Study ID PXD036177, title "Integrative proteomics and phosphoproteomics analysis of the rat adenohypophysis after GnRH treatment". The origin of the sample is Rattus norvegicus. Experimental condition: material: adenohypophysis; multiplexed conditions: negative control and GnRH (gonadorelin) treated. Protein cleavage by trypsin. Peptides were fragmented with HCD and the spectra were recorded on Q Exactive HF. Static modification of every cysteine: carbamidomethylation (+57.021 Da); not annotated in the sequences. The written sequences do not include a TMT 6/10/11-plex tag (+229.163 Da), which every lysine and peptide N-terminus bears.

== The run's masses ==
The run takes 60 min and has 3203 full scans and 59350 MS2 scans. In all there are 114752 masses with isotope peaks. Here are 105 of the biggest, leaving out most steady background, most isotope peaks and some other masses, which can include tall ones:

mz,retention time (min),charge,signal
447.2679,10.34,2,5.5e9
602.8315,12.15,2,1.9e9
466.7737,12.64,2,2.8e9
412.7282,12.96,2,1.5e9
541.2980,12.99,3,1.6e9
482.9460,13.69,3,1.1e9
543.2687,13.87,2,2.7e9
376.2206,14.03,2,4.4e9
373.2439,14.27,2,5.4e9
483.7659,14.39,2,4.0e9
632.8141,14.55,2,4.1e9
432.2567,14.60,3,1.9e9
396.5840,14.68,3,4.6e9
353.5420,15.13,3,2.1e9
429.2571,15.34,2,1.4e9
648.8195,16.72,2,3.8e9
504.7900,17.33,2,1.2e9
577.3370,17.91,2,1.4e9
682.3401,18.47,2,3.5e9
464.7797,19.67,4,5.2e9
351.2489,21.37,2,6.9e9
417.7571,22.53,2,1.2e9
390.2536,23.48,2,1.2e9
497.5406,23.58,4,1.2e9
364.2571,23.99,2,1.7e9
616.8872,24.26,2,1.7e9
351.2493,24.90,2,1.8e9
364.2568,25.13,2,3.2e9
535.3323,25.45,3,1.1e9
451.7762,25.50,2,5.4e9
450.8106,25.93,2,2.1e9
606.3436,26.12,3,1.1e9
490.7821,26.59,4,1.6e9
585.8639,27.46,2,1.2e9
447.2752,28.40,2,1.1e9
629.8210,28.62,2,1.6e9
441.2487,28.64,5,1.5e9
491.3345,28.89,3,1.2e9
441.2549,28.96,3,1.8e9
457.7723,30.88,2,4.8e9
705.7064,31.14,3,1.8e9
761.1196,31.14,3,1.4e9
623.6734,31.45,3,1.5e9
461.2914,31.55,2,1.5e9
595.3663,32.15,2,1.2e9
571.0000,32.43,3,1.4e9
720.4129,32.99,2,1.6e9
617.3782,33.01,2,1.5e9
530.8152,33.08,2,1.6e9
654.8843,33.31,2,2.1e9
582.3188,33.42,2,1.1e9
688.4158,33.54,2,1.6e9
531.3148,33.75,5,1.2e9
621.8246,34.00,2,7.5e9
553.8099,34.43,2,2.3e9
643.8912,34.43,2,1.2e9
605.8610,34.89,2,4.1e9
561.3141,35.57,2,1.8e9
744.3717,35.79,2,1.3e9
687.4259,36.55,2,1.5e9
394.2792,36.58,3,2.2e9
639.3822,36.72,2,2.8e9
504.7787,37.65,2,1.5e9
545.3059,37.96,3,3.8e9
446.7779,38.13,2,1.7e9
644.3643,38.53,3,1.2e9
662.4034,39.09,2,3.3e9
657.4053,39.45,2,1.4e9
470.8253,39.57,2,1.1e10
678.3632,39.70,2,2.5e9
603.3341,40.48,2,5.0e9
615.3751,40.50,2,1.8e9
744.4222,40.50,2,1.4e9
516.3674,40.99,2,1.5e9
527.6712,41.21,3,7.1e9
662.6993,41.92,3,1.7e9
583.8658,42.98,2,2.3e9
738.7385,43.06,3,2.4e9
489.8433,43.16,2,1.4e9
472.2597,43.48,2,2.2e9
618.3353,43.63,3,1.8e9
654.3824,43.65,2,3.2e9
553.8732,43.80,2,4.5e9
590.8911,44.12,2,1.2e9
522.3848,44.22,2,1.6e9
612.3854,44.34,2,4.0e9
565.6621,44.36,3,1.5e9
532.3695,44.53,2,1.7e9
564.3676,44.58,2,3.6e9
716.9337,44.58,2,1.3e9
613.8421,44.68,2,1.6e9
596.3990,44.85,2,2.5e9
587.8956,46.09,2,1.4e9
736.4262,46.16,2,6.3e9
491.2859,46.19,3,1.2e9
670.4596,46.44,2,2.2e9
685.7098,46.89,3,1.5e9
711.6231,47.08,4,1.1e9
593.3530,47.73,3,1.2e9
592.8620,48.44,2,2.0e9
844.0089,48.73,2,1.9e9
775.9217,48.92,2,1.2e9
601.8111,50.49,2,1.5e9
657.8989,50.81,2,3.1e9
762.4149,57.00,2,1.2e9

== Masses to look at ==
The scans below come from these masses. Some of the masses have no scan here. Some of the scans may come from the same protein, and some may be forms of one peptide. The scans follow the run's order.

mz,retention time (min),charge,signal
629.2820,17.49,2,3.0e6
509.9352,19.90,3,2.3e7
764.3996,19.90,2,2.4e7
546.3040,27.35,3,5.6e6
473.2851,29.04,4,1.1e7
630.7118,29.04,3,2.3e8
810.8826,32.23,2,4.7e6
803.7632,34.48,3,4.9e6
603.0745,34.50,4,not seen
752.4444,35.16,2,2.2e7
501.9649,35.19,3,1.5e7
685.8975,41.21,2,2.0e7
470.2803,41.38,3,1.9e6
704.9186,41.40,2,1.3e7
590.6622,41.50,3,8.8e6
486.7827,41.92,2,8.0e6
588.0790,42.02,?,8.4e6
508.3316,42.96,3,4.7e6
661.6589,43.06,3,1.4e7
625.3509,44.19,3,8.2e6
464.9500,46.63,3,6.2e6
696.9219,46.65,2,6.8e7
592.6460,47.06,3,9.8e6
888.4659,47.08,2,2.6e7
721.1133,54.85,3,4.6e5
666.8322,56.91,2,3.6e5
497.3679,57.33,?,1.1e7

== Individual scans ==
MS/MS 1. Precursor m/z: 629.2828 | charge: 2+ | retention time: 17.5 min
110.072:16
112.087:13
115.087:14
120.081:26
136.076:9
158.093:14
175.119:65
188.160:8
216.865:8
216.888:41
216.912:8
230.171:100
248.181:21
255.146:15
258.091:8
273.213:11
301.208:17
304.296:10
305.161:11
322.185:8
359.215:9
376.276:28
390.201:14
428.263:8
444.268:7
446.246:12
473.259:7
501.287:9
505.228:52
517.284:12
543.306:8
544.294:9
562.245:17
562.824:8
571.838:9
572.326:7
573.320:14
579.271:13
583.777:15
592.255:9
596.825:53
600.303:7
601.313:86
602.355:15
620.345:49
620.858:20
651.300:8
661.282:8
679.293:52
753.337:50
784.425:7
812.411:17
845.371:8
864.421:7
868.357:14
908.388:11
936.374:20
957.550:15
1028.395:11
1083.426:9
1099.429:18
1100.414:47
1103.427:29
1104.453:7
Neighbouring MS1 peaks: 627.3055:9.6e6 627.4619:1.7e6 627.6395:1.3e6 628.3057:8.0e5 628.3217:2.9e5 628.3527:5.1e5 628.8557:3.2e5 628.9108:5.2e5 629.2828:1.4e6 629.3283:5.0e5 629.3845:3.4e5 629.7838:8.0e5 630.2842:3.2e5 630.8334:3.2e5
Labelled peaks: 112.087 is imm. R-NH3 | 120.081 is imm. F | 158.093 is y1-NH3 | 175.119 is y1 | 230.171 is cleaved tag | 305.161 is y2-NH3 | 322.185 is y2 | 390.201 is b1 | 505.228 is b2 | 562.245 is y4-NH3 | 579.271 is y4 | 592.255 is b3 | 651.300 is a4 | 661.282 is b4-H2O | 679.293 is b4 | 753.337 is y6 | 868.357 is y7 | 936.374 is b6
Likeliest peptide: CDSSPCFR (confidence 0.99)
Protein: Thrombospondin-4 (Thbs4, P49744)

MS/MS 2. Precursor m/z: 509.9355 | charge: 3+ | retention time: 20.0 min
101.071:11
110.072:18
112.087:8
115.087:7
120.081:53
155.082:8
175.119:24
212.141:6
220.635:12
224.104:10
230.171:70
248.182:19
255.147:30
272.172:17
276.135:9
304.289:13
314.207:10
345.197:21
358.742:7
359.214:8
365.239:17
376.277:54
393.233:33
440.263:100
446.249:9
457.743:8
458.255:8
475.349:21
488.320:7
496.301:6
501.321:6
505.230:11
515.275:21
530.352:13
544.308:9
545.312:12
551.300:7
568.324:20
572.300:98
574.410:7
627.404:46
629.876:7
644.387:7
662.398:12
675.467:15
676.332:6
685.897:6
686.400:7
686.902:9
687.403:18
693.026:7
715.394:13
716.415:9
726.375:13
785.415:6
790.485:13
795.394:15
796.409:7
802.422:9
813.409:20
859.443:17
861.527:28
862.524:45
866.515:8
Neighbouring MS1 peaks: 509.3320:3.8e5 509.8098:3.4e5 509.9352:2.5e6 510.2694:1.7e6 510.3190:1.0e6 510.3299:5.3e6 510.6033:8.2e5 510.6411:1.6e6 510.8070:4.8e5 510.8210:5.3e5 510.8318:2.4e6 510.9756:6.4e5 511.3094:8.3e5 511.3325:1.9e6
Labelled peaks: 101.071 is imm. Q | 112.087 is imm. R-NH3 | 120.081 is imm. F | 155.082 is GP internal | 175.119 is y1 | 220.635 is y4++ | 230.171 is cleaved tag | 255.147 is y2-NH3 | 272.172 is y2 | 276.135 is FQ internal | 440.263 is y4 | 458.255 is b4 | 515.275 is b5 | 544.308 is a6 | 551.300 is y5-NH3 | 568.324 is y5 | 572.300 is b6 | 715.394 is y6 | 726.375 is b8 | 785.415 is a9 | 795.394 is b9-H2O | 802.422 is y7 | 813.409 is b9 | 859.443 is y8
Likeliest peptide: GGGGGGPGSFQPAPR (confidence 0.99)
Protein: Purine rich element binding protein B (ENSRNOG00000062895, A0A8I5ZNK4)

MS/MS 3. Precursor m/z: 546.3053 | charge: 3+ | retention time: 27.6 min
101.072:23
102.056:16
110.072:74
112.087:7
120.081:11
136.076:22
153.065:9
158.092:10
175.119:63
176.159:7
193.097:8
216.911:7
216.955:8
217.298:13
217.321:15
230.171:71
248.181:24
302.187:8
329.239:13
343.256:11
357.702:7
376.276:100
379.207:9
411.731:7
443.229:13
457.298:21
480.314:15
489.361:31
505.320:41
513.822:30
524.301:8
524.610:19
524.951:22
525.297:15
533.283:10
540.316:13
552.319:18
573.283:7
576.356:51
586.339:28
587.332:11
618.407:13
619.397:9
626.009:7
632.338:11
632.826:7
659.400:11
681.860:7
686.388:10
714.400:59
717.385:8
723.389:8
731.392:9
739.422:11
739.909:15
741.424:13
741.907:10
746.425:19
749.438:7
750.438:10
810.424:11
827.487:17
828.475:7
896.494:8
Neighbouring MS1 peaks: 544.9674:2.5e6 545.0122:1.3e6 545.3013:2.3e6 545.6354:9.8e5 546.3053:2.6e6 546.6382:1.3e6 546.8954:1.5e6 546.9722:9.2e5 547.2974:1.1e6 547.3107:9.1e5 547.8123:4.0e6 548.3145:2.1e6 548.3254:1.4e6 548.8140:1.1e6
Labelled peaks: 101.072 is imm. Q | 102.056 is imm. E | 230.171 is cleaved tag | 329.239 is b1 | 376.276 is y1 | 457.298 is b2 | 505.320 is y2 | 576.356 is y3 | 586.339 is b3 | 714.400 is b4 | 723.389 is y4 | 746.425 is y5-CH4SO | 810.424 is y5 | 827.487 is b5
Likeliest peptide: VQEQLSM(+15.99)AEK (confidence 0.99)
Protein: Leucine zipper transcription factor-like protein 1 (Lztfl1, Q562C6)

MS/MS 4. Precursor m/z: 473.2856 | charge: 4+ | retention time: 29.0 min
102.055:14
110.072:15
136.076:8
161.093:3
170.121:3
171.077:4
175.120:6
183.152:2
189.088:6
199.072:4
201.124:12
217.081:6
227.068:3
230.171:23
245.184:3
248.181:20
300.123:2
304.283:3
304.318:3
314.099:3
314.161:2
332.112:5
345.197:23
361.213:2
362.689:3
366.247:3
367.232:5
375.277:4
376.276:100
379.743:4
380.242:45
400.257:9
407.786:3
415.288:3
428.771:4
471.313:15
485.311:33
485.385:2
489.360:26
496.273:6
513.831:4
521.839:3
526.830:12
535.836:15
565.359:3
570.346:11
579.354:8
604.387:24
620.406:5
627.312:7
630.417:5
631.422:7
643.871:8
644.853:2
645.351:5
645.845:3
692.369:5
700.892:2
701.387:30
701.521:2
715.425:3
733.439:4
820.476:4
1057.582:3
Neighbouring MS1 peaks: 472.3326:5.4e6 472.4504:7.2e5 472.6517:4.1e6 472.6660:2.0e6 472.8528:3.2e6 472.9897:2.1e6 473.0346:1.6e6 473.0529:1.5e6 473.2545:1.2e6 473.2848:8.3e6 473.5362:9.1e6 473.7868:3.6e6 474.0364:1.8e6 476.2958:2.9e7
Labelled peaks: 102.055 is imm. E | 161.093 is TS-CO internal | 171.077 is TS-H2O internal | 189.088 is TS internal | 199.072 is SE-H2O internal | 217.081 is SE internal | 230.171 is cleaved tag | 245.184 is y2++ | 314.099 is SED-H2O internal | 332.112 is SED internal | 345.197 is b1 | 376.276 is y1 | 380.242 is b3++ | 415.288 is GK internal | 428.771 is b4++ | 485.311 is b5++ | 489.360 is y2 | 526.830 is b6-H2O++ | 535.836 is b6++ | 570.346 is b7-H2O++ | 579.354 is b7++ | 604.387 is y3 | 643.871 is b8++ | 701.387 is b9++ | 715.425 is y4-H2O | 733.439 is y4
Likeliest peptide: N(+0.98)GKPITSEDIK (confidence 0.99)
Protein: ATP-dependent 6-phosphofructokinase (Pfkm, A0A0G2KBC7)

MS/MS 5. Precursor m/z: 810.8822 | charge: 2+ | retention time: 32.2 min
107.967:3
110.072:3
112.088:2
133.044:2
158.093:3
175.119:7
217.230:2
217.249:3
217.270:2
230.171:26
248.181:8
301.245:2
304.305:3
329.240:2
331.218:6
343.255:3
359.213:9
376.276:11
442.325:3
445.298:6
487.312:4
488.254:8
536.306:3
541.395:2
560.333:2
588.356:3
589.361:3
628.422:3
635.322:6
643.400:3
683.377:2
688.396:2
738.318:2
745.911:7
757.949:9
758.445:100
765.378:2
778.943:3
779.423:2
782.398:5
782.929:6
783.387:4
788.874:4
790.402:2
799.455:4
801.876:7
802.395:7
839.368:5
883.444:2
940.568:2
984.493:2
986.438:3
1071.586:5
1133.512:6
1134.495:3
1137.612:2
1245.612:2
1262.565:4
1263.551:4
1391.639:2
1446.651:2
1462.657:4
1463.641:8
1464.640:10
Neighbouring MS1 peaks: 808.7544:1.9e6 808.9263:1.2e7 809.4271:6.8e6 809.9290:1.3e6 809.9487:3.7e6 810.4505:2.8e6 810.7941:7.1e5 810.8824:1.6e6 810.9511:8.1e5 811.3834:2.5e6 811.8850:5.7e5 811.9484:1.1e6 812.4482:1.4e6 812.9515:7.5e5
Labelled peaks: 112.088 is imm. R-NH3 | 133.044 is imm. C(cam) | 158.093 is y1-NH3 | 175.119 is y1 | 230.171 is cleaved tag | 331.218 is a1 | 359.213 is b1 | 488.254 is b2 | 635.322 is b3 | 738.318 is y7 | 782.398 is b4 | 801.876 is precursor-H2O++ | 839.368 is y8 | 883.444 is b5 | 984.493 is b6 | 986.438 is y9 | 1133.512 is y10 | 1262.565 is y11 | 1446.651 is b11
Likeliest peptide: EEFFTTSSCAGR (confidence 0.99)
Protein: tRNA wybutosine-synthesizing protein 3 homolog (Tyw3, D3ZHR8)

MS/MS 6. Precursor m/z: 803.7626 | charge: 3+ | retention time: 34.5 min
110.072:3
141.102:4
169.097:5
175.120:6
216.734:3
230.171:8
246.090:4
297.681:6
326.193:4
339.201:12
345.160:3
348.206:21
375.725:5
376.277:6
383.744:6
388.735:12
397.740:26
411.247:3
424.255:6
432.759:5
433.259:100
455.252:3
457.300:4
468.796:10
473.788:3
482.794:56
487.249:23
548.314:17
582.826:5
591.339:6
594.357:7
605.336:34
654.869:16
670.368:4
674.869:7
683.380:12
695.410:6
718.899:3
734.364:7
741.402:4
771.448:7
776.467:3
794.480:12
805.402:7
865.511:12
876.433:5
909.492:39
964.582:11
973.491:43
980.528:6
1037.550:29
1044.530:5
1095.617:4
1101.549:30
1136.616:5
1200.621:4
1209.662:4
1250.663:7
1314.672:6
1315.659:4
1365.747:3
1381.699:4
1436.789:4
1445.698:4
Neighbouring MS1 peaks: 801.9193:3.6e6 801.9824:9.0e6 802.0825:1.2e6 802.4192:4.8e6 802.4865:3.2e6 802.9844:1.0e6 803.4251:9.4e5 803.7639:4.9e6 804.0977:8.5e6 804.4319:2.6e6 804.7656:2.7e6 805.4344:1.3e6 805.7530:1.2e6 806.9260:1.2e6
Labelled peaks: 110.072 is imm. H | 141.102 is AP-CO internal | 169.097 is AP internal | 175.120 is y1 | 230.171 is cleaved tag | 246.090 is MN internal | 297.681 is b4++ | 339.201 is b5-H2O++ | 345.160 is VMN internal | 348.206 is b5++ | 388.735 is b6-H2O++ | 397.740 is b6++ | 424.255 is b7-H2O++ | 433.259 is b7++ | 455.252 is y10-CH4SO++ | 457.300 is b3 | 473.788 is b8-H2O++ | 482.794 is b8++ | 487.249 is y10++ | 548.314 is b9++ | 594.357 is b4 | 605.336 is b10++ | 654.869 is b11++ | 670.368 is y7-CH4SO | 674.869 is b12-NH3++ | 683.380 is b12++ | 695.410 is b5 | 718.899 is b13++ | 734.364 is y7 | 741.402 is y8-CH4SO | 776.467 is b6-H2O | 794.480 is b6 | 805.402 is y8 | 865.511 is b7 | 876.433 is y9 | 909.492 is y10-CH4SO | 964.582 is b8 | 973.491 is y10 | 980.528 is y11-CH4SO | 1037.550 is y12-CH4SO | 1044.530 is y11 | 1095.617 is b9 | 1101.549 is y12 | 1136.616 is y13-CH4SO | 1200.621 is y13 | 1209.662 is b10 | 1250.663 is y14-CH4SO | 1314.672 is y14 | 1365.747 is b12 | 1381.699 is y15-CH4SO | 1436.789 is b13 | 1445.698 is y15
Likeliest peptide: GGLHTVAVMNVGAPAAGM(+15.99)NAAVR (confidence 0.99)
Protein: ATP-dependent 6-phosphofructokinase (Pfkm, A0A0G2KBC7)

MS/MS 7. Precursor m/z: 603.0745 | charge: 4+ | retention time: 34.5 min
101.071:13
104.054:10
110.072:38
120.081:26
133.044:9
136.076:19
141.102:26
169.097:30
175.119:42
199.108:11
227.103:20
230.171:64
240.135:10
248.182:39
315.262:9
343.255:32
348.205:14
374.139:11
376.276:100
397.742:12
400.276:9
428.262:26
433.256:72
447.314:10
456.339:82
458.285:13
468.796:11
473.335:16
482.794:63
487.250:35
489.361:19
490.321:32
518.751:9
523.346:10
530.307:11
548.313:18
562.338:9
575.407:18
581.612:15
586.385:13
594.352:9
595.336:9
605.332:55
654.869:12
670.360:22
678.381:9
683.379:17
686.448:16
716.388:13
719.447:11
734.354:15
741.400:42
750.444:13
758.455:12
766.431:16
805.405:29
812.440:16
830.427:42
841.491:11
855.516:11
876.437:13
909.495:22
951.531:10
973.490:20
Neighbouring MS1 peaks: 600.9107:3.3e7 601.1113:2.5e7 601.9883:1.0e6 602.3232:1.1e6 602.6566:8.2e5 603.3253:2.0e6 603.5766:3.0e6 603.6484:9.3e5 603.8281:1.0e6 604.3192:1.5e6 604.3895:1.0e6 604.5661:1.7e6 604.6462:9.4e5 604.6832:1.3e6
Same neutral mass as scan 6, at another charge and at about the same time. Shared peaks include that scan's b11++, b12++, y1, y7, y8, y9, y10 and y10++.
Labelled peaks: 104.054 is imm. M | 110.072 is imm. H | 175.119 is y1 | 230.171 is cleaved tag | 240.135 is APA internal | 348.205 is b5++ | 397.742 is b6++ | 433.256 is b7++ | 482.794 is b8++ | 487.250 is y10++ | 530.307 is y5 | 548.313 is b9++ | 594.352 is b4 | 605.332 is b10++ | 654.869 is b11++ | 670.360 is y7-CH4SO | 683.379 is b12++ | 734.354 is y7 | 741.400 is y8-CH4SO | 805.405 is y8 | 812.440 is y9-CH4SO | 876.437 is y9 | 909.495 is y10-CH4SO | 973.490 is y10
Likeliest peptide: GGLHTVAVMNVGAPAAGM(+15.99)NAAVR (confidence 0.98)
Protein: ATP-dependent 6-phosphofructokinase (Pfkm, A0A0G2KBC7)

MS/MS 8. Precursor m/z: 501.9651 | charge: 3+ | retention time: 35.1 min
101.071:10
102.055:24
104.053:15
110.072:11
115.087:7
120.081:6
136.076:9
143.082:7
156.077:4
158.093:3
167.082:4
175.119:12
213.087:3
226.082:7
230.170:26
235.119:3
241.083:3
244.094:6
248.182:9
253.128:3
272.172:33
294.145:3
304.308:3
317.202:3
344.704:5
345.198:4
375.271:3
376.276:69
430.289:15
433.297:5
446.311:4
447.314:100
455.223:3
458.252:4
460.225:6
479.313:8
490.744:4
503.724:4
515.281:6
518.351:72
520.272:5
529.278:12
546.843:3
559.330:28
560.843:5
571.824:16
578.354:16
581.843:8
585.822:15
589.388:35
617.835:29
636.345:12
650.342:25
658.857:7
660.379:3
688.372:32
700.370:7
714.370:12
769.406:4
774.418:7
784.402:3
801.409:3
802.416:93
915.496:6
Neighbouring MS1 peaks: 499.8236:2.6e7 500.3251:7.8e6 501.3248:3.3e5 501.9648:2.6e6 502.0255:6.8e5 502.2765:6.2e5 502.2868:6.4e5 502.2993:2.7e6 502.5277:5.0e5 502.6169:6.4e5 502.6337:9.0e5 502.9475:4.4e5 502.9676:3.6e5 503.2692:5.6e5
Labelled peaks: 102.055 is imm. E | 115.087 is AA-CO internal | 143.082 is AA internal | 226.082 is EN-H2O internal | 230.170 is cleaved tag | 244.094 is EN internal | 317.202 is b1 | 376.276 is y1 | 430.289 is b2 | 447.314 is y2 | 518.351 is y3 | 559.330 is b3 | 589.388 is y4 | 660.379 is a4 | 688.372 is b4 | 774.418 is a5 | 784.402 is b5-H2O | 802.416 is b5 | 915.496 is b6
Likeliest peptide: SLEENLAAAK (confidence 0.99)
Protein: Leucine zipper transcription factor-like protein 1 (Lztfl1, Q562C6)

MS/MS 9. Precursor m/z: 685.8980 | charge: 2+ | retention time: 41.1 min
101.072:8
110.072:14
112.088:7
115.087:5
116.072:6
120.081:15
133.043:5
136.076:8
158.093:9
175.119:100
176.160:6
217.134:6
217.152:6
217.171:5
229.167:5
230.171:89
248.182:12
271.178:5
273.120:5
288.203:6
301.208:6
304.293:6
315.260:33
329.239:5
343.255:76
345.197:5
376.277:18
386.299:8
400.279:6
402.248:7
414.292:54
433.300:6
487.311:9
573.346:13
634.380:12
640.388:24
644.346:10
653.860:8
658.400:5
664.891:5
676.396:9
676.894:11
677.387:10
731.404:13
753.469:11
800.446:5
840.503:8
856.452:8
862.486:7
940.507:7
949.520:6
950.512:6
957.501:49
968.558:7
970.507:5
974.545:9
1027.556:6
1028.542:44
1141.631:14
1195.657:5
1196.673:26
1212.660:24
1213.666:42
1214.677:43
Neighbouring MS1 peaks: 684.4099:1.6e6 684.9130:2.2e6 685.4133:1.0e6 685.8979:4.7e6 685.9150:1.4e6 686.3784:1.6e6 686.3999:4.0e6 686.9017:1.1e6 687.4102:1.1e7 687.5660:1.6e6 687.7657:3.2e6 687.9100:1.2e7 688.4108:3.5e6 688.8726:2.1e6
Labelled peaks: 101.072 is imm. Q | 112.088 is imm. R-NH3 | 158.093 is y1-NH3 | 175.119 is y1 | 230.171 is cleaved tag | 273.120 is y2-NH3 | 315.260 is a1 | 343.255 is b1 | 386.299 is a2 | 414.292 is b2 | 640.388 is b4 | 676.894 is precursor-H2O++ | 677.387 is precursor-NH3++ | 731.404 is y6 | 753.469 is b5 | 840.503 is b6 | 957.501 is y8 | 968.558 is b7 | 1028.542 is y9 | 1196.673 is b9
Likeliest peptide: LAPELSQLDR (confidence 0.99)
Protein: Activating signal cointegrator 1 complex subunit 2 (Ascc2, A0A8I6ANY1)

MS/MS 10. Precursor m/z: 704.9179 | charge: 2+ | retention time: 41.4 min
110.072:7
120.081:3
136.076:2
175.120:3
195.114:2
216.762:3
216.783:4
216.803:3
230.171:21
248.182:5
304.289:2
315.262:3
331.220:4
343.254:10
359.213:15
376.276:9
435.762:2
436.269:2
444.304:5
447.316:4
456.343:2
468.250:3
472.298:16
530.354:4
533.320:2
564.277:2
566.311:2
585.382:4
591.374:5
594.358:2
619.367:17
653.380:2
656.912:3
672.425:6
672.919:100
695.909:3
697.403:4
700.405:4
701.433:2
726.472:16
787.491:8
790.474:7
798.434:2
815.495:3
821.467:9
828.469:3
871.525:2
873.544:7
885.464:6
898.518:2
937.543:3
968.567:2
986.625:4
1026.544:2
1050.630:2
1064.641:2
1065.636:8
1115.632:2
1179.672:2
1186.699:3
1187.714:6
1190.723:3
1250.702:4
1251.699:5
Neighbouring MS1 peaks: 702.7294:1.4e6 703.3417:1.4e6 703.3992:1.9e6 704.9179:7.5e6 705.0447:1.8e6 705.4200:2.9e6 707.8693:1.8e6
Labelled peaks: 120.081 is imm. F | 230.171 is cleaved tag | 331.220 is a1 | 359.213 is b1 | 376.276 is y1 | 444.304 is a2 | 447.316 is y2 | 472.298 is b2 | 530.354 is y3-CH4SO | 591.374 is a3 | 594.358 is y3 | 619.367 is b3 | 672.919 is precursor-CH4SO++ | 695.909 is precursor-H2O++ | 726.472 is y5-CH4SO | 787.491 is a5 | 790.474 is y5 | 815.495 is b5 | 873.544 is y6-CH4SO | 937.543 is y6 | 986.625 is y7-CH4SO | 1050.630 is y7
Likeliest peptide: EIFPVM(+15.99)AK (confidence 0.99)
Protein: Mannose-1-phosphate guanylyltransferase catalytic subunit beta (Gmppb, A6I329)

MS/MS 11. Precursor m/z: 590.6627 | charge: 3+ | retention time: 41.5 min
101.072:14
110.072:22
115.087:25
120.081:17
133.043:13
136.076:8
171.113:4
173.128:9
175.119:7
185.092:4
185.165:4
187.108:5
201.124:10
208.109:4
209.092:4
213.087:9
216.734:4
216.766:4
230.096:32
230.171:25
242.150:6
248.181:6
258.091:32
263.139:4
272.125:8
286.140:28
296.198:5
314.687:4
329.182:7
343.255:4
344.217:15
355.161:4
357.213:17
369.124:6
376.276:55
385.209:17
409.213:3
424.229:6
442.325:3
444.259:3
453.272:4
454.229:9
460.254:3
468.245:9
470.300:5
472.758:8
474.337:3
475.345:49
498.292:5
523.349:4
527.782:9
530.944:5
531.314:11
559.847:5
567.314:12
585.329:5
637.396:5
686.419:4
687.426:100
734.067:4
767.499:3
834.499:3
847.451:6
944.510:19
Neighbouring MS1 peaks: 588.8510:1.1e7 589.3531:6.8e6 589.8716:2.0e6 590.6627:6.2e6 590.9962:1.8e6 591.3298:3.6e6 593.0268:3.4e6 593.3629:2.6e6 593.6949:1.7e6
Labelled peaks: -
Likeliest peptide: no confident match

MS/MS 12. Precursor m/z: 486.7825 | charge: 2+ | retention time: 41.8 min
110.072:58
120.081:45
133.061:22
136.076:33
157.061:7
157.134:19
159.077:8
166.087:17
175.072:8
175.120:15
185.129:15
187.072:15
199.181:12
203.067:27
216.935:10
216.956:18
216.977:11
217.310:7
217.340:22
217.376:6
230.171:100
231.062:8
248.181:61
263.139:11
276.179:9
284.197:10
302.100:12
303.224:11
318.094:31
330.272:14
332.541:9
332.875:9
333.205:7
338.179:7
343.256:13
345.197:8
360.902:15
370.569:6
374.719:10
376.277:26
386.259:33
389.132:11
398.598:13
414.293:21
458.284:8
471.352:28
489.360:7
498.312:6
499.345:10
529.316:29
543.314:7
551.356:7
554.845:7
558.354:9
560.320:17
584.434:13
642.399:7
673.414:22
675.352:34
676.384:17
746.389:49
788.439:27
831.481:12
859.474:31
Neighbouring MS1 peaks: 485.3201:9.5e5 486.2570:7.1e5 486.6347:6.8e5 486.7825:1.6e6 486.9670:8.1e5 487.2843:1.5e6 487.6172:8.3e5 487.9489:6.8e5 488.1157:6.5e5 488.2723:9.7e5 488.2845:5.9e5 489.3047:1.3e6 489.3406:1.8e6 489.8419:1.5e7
Labelled peaks: -
Likeliest peptide: no reliable match

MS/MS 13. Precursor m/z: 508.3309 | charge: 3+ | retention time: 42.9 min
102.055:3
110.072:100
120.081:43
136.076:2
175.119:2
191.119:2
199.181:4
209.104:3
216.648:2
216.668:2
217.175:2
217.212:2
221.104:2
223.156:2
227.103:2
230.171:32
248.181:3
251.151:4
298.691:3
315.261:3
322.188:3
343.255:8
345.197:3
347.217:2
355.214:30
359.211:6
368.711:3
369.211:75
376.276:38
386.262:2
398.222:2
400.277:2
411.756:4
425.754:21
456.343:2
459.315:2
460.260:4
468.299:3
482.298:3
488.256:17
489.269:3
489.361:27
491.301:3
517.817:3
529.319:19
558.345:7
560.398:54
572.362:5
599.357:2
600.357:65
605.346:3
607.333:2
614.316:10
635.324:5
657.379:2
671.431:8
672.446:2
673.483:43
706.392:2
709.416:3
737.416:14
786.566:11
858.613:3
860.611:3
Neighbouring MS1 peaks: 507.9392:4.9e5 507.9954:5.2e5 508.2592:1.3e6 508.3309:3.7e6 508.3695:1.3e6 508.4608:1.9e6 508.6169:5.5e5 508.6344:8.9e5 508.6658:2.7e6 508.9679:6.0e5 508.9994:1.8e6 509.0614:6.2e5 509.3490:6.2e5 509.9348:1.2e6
Labelled peaks: 102.055 is imm. E | 110.072 is imm. H | 209.104 is AH internal | 223.156 is HL-CO internal | 230.171 is cleaved tag | 251.151 is HL internal | 322.188 is AHL internal | 369.211 is b5++ | 376.276 is y1 | 400.277 is b2 | 425.754 is b6++ | 482.298 is b7++ | 489.361 is y2 | 517.817 is b8++ | 529.319 is b3 | 560.398 is y3 | 572.362 is a4 | 600.357 is b4 | 673.483 is y4 | 709.416 is a5 | 737.416 is b5 | 786.566 is y5
Likeliest peptide: GLEAHLIALK (confidence 0.98)
Protein: N-alpha-acetyltransferase 25, NatB auxiliary subunit (Naa25, Q6QI44)

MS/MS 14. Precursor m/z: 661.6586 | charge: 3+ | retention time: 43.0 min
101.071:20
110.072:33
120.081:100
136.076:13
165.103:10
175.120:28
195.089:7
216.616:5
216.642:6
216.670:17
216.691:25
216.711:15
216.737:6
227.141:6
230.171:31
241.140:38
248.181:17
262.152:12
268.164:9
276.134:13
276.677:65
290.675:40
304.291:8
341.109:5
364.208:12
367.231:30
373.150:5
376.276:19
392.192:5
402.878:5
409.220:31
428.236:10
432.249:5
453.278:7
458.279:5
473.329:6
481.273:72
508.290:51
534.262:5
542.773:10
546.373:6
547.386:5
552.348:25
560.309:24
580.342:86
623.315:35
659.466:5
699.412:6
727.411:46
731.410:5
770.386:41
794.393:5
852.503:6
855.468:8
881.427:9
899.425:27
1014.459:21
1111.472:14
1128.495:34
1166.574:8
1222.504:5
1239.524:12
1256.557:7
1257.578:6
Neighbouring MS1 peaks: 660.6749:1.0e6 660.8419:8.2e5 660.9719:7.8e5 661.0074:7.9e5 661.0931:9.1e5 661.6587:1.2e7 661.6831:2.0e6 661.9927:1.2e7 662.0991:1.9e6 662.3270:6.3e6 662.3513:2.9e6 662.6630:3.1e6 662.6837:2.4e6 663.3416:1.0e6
Labelled peaks: 101.071 is imm. Q | 110.072 is imm. H | 120.081 is imm. F | 175.120 is y1 | 230.171 is cleaved tag | 241.140 is b2++ | 262.152 is y2 | 276.134 is FQ internal | 290.675 is b3++ | 364.208 is b4++ | 367.231 is b1 | 392.192 is y3-NH3 | 409.220 is y3 | 428.236 is b5++ | 453.278 is a2 | 481.273 is b2 | 508.290 is y4 | 534.262 is b7-NH3++ | 542.773 is b7++ | 552.348 is a3 | 580.342 is b3 | 623.315 is y5 | 699.412 is a4 | 727.411 is b4 | 770.386 is y6 | 855.468 is b5 | 899.425 is y7 | 1014.459 is y8 | 1111.472 is y9-NH3 | 1128.495 is y9 | 1239.524 is y10-NH3 | 1256.557 is y10
Likeliest peptide: HNVFQNDEFDVFSR (confidence 0.99)
Protein: Activating signal cointegrator 1 complex subunit 2 (Ascc2, A0A8I6ANY1)

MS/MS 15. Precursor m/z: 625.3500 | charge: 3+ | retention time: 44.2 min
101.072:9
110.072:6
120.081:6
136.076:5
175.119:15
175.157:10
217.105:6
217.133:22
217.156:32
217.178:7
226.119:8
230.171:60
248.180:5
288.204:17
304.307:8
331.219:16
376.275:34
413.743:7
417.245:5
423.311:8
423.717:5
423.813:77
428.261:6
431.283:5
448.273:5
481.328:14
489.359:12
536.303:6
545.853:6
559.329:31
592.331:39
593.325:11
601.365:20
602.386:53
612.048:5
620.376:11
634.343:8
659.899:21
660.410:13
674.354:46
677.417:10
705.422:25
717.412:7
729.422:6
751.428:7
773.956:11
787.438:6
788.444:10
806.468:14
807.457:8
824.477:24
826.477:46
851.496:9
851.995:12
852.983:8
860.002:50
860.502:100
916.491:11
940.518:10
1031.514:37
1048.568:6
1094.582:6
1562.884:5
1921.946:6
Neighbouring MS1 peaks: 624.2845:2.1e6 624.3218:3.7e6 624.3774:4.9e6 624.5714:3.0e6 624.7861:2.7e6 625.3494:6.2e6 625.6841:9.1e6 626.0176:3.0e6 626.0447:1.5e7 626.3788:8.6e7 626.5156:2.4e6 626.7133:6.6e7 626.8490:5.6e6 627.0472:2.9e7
Labelled peaks: 101.072 is imm. Q | 120.081 is imm. F | 175.119 is y1 | 230.171 is cleaved tag | 288.204 is y2 | 413.743 is y7++ | 417.245 is y3 | 448.273 is b2 | 592.331 is b4 | 601.365 is y5 | 677.417 is a5 | 705.422 is b5 | 729.422 is y6 | 788.444 is b6-H2O | 806.468 is b6 | 826.477 is y7 | 916.491 is b7-H2O | 940.518 is y8 | 1048.568 is b8
Likeliest peptide: AFSGLTQNPQAIELR (confidence 0.99)
Protein: Thrombospondin-4 (Thbs4, P49744)

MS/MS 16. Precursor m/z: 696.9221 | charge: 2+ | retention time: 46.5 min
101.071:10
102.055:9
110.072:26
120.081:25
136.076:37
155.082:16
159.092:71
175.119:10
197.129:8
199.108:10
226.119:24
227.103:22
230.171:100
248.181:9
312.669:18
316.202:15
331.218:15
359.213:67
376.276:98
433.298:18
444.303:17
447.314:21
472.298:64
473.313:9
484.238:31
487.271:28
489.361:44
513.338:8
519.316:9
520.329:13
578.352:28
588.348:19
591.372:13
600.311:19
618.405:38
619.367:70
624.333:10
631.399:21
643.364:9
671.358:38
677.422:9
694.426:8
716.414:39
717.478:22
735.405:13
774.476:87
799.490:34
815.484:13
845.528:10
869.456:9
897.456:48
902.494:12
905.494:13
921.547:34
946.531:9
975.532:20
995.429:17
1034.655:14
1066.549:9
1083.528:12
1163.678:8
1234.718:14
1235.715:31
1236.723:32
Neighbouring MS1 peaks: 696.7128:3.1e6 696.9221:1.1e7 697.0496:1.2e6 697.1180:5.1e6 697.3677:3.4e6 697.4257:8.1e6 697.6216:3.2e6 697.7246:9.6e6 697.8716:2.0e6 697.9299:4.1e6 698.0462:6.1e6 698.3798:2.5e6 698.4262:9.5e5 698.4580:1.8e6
Relative to scan 10, this peptide measures about 15.99 Da lighter. Shared peaks include scan 10's b1, b2, b3, b5, y1 and y2. Shifted by that mass: that scan's y3 to 578.352, y5 to 774.476, y6 to 921.547.
Labelled peaks: 102.055 is imm. E | 120.081 is imm. F | 230.171 is cleaved tag | 331.218 is a1 | 359.213 is b1 | 376.276 is y1 | 444.303 is a2 | 447.314 is y2 | 472.298 is b2 | 578.352 is y3 | 591.372 is a3 | 619.367 is b3 | 677.422 is y4 | 716.414 is b4 | 774.476 is y5 | 815.484 is b5 | 921.547 is y6 | 946.531 is b6
Likeliest peptide: EIFPVMAK (confidence 0.99)
Protein: Mannose-1-phosphate guanylyltransferase catalytic subunit beta (Gmppb, A6I329)

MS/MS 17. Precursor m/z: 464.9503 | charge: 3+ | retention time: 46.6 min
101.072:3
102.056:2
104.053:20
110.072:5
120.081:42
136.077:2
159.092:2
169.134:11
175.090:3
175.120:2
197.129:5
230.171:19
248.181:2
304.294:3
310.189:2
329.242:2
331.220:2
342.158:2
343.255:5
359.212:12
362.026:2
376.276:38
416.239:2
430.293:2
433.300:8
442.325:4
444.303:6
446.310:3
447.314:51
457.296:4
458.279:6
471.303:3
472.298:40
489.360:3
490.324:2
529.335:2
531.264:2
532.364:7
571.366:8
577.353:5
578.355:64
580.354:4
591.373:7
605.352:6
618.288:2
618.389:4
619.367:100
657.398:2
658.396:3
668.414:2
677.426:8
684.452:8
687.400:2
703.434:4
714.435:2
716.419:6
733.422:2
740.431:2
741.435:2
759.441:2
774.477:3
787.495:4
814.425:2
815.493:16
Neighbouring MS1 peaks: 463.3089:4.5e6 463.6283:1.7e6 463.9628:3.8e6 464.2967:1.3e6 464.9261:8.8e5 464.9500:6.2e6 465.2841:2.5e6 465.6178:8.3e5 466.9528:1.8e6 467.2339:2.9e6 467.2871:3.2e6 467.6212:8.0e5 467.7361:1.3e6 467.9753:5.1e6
Same neutral mass as scan 16, in a different charge state and at about the same time. Recurring here: that scan's b3, b4, b5, y1, y2, y3, y4 and y5.
Labelled peaks: 102.056 is imm. E | 104.053 is imm. M | 120.081 is imm. F | 169.134 is PV-CO internal | 197.129 is PV internal | 230.171 is cleaved tag | 331.220 is a1 | 359.212 is b1 | 376.276 is y1 | 444.303 is a2 | 447.314 is y2 | 472.298 is b2 | 578.355 is y3 | 591.373 is a3 | 619.367 is b3 | 677.426 is y4 | 716.419 is b4 | 774.477 is y5 | 787.495 is a5 | 815.493 is b5
Likeliest peptide: EIFPVMAK (confidence 0.99)
Protein: Mannose-1-phosphate guanylyltransferase catalytic subunit beta (Gmppb, A6I329)

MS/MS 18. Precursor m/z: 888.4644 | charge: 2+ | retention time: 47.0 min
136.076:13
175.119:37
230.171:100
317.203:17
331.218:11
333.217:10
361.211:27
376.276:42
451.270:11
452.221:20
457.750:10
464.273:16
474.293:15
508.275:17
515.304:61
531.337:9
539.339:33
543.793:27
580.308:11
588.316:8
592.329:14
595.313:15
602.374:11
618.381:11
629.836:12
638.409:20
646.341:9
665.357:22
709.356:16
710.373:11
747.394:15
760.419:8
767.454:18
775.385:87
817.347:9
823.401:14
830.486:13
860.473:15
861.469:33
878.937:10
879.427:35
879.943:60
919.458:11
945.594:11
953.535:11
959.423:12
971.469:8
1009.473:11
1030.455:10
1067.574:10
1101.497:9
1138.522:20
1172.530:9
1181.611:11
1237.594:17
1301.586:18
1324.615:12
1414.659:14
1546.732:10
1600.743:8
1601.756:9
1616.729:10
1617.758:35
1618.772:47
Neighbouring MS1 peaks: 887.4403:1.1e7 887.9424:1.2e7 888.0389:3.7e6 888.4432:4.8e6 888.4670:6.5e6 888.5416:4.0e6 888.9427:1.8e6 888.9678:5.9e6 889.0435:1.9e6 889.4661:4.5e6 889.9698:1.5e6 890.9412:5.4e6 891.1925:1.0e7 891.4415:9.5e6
Labelled peaks: 136.076 is imm. Y | 230.171 is cleaved tag | 317.203 is b1 | 376.276 is y1 | 464.273 is b2 | 539.339 is y2 | 595.313 is b3 | 638.409 is y3 | 709.356 is b4 | 767.454 is y4 | 823.401 is b5 | 879.943 is precursor-NH3++ | 953.535 is y5 | 1009.473 is b6 | 1067.574 is y6 | 1138.522 is b7 | 1181.611 is y7 | 1237.594 is b8
Likeliest peptide: SFMNNWEVYK (confidence 0.99)
Protein: ATP-dependent 6-phosphofructokinase (Pfkm, A0A0G2KBC7)
Another precursor seems to contribute: TSIAIDTIINQK (2+, m/z 888.04): 531.337 is b3 | 602.374 is b4 | 618.381 is y3 | 830.486 is b6 | 945.594 is y6

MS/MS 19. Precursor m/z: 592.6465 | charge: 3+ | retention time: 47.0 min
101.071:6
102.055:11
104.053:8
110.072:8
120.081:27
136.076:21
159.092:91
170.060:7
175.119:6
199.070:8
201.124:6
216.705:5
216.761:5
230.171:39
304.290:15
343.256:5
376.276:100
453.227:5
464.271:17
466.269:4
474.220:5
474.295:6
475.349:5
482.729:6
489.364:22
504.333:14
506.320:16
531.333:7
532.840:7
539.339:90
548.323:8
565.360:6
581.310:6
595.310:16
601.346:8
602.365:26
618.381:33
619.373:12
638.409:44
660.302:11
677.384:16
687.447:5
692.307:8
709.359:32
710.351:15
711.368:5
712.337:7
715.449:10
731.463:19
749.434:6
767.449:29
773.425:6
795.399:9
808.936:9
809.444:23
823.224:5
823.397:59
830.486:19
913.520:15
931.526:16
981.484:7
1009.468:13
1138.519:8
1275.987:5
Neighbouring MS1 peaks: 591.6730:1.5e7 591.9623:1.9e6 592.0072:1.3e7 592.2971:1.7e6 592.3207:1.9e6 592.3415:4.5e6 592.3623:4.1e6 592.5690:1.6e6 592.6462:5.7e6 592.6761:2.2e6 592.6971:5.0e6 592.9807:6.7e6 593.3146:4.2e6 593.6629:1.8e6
The same neutral mass as scan 18, in a different charge state and at about the same time. The peaks in common include that scan's b4, b5, b6, b7, y1, y2, y3 and y4.
Labelled peaks: 102.055 is imm. E | 104.053 is imm. M | 120.081 is imm. F | 136.076 is imm. Y | 159.092 is imm. W | 230.171 is cleaved tag | 376.276 is y1 | 464.271 is b2 | 539.339 is y2 | 595.310 is b3 | 638.409 is y3 | 709.359 is b4 | 749.434 is y4-H2O | 767.449 is y4 | 795.399 is a5 | 823.397 is b5 | 981.484 is a6 | 1009.468 is b6 | 1138.519 is b7
Likeliest peptide: SFMNNWEVYK (confidence 0.99)
Protein: ATP-dependent 6-phosphofructokinase (Pfkm, A0A0G2KBC7)

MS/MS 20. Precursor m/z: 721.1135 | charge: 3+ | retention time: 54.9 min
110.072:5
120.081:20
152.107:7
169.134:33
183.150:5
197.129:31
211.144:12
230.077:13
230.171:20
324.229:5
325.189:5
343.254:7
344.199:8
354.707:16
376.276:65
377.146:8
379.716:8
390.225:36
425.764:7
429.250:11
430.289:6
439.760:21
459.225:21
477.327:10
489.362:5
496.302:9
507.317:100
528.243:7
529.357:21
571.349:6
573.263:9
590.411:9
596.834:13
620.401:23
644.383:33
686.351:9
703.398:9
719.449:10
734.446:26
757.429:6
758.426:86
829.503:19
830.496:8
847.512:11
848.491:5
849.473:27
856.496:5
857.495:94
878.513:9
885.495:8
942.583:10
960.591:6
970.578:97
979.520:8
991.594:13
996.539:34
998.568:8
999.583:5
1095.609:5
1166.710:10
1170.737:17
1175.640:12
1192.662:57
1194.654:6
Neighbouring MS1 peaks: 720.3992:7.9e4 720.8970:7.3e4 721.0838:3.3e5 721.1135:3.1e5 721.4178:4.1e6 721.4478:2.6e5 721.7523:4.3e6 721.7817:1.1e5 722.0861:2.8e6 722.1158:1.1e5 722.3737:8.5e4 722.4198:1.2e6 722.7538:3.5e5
Labelled peaks: 110.072 is imm. H | 230.171 is cleaved tag | 324.229 is IPL internal | 354.707 is b4++ | 376.276 is y1 | 390.225 is b5++ | 439.760 is b6++ | 477.327 is y2 | 496.302 is b7++ | 571.349 is b3 | 590.411 is y3 | 719.449 is y4 | 829.503 is y5-H2O | 847.512 is y5 | 878.513 is b6 | 942.583 is y6-H2O | 960.591 is y6 | 991.594 is b7 | 1170.737 is y8
Likeliest peptide: MPLHAVIPLLQELTK (confidence 0.99)
Protein: WD repeat-containing protein 43 (Wdr43, G3V920)

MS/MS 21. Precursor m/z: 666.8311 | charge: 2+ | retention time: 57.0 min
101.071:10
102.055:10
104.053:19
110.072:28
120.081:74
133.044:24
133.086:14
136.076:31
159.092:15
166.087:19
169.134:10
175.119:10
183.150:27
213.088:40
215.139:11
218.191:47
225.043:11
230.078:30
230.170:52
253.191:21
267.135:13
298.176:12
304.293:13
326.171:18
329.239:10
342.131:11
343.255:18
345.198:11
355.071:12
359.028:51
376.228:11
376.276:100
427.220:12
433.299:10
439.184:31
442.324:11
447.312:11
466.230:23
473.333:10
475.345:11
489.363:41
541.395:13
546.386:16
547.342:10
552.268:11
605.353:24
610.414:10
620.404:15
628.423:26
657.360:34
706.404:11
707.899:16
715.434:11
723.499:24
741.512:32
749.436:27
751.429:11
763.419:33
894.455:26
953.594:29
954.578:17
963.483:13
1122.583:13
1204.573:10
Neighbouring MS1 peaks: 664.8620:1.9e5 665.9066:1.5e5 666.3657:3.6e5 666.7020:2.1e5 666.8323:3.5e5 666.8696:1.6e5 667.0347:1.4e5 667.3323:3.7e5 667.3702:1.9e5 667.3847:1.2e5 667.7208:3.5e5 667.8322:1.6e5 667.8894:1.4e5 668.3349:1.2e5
Labelled peaks: 104.053 is imm. M | 120.081 is imm. F | 133.044 is imm. C(cam) | 166.087 is y1 | 230.170 is cleaved tag | 345.198 is b1 | 605.353 is b3 | 706.404 is b4 | 763.419 is b5 | 894.455 is b6
Likeliest peptide: DFLTGMCLF (confidence 0.75) / something else (confidence 0.25)
Protein: Mannose-1-phosphate guanylyltransferase catalytic subunit beta (Gmppb, A6I329), if the peptide is right

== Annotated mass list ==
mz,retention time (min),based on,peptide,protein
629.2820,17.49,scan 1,CDSSPCFR,Thbs4
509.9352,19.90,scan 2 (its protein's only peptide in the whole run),GGGGGGPGSFQPAPR,Purine rich element binding protein B (A0A8I5ZNK4) (rests on one peptide)
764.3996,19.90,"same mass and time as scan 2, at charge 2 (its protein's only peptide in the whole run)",GGGGGGPGSFQPAPR,Purine rich element binding protein B (A0A8I5ZNK4) (rests on one peptide)
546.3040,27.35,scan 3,VQEQLSM(+15.99)AEK,Lztfl1
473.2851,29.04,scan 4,N(+0.98)GKPITSEDIK,Pfkm
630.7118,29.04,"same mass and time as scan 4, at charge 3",N(+0.98)GKPITSEDIK,Pfkm
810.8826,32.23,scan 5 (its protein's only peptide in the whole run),EEFFTTSSCAGR,Tyw3 (rests on one peptide)
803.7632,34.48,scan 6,GGLHTVAVMNVGAPAAGM(+15.99)NAAVR,Pfkm
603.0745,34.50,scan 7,GGLHTVAVMNVGAPAAGM(+15.99)NAAVR,Pfkm
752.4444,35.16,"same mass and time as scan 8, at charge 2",SLEENLAAAK,Lztfl1
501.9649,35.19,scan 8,SLEENLAAAK,Lztfl1
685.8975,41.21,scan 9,LAPELSQLDR,Ascc2
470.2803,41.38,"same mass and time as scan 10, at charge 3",EIFPVM(+15.99)AK,Gmppb
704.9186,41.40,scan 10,EIFPVM(+15.99)AK,Gmppb
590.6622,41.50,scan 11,not assigned,-
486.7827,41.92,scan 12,not assigned,-
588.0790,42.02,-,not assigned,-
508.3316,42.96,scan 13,GLEAHLIALK,Naa25
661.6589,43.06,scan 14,HNVFQNDEFDVFSR,Ascc2
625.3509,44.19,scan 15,AFSGLTQNPQAIELR,Thbs4
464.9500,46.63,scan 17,EIFPVMAK,Gmppb
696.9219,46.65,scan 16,EIFPVMAK,Gmppb
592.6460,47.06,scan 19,SFMNNWEVYK,Pfkm
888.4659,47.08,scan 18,SFMNNWEVYK,Pfkm
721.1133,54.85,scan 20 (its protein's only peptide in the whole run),MPLHAVIPLLQELTK,Wdr43 (rests on one peptide)
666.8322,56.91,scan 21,DFLTGMCLF (uncertain),"Gmppb, if the peptide is right"
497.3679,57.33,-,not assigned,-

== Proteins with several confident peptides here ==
- Scans 1 and 15: 2 peptides of Thrombospondin-4 (Thbs4, P49744). These scans cover residues 177-191 and 308-315 of its 980 residues.
- Scans 3 and 8: 2 peptides of Leucine zipper transcription factor-like protein 1 (Lztfl1, Q562C6). These scans cover residues 235-244 and 250-259 of its 299 residues.
- Scans 4, 6, 7, 18 and 19: 3 peptides of ATP-dependent 6-phosphofructokinase (Pfkm, A0A0G2KBC7). These scans cover residues 341-351, 448-457 and 469-491 of its 851 residues.
- Scans 9 and 14: 2 peptides of Activating signal cointegrator 1 complex subunit 2 (Ascc2, A0A8I6ANY1). These scans cover residues 508-517 and 535-548 of its 749 residues.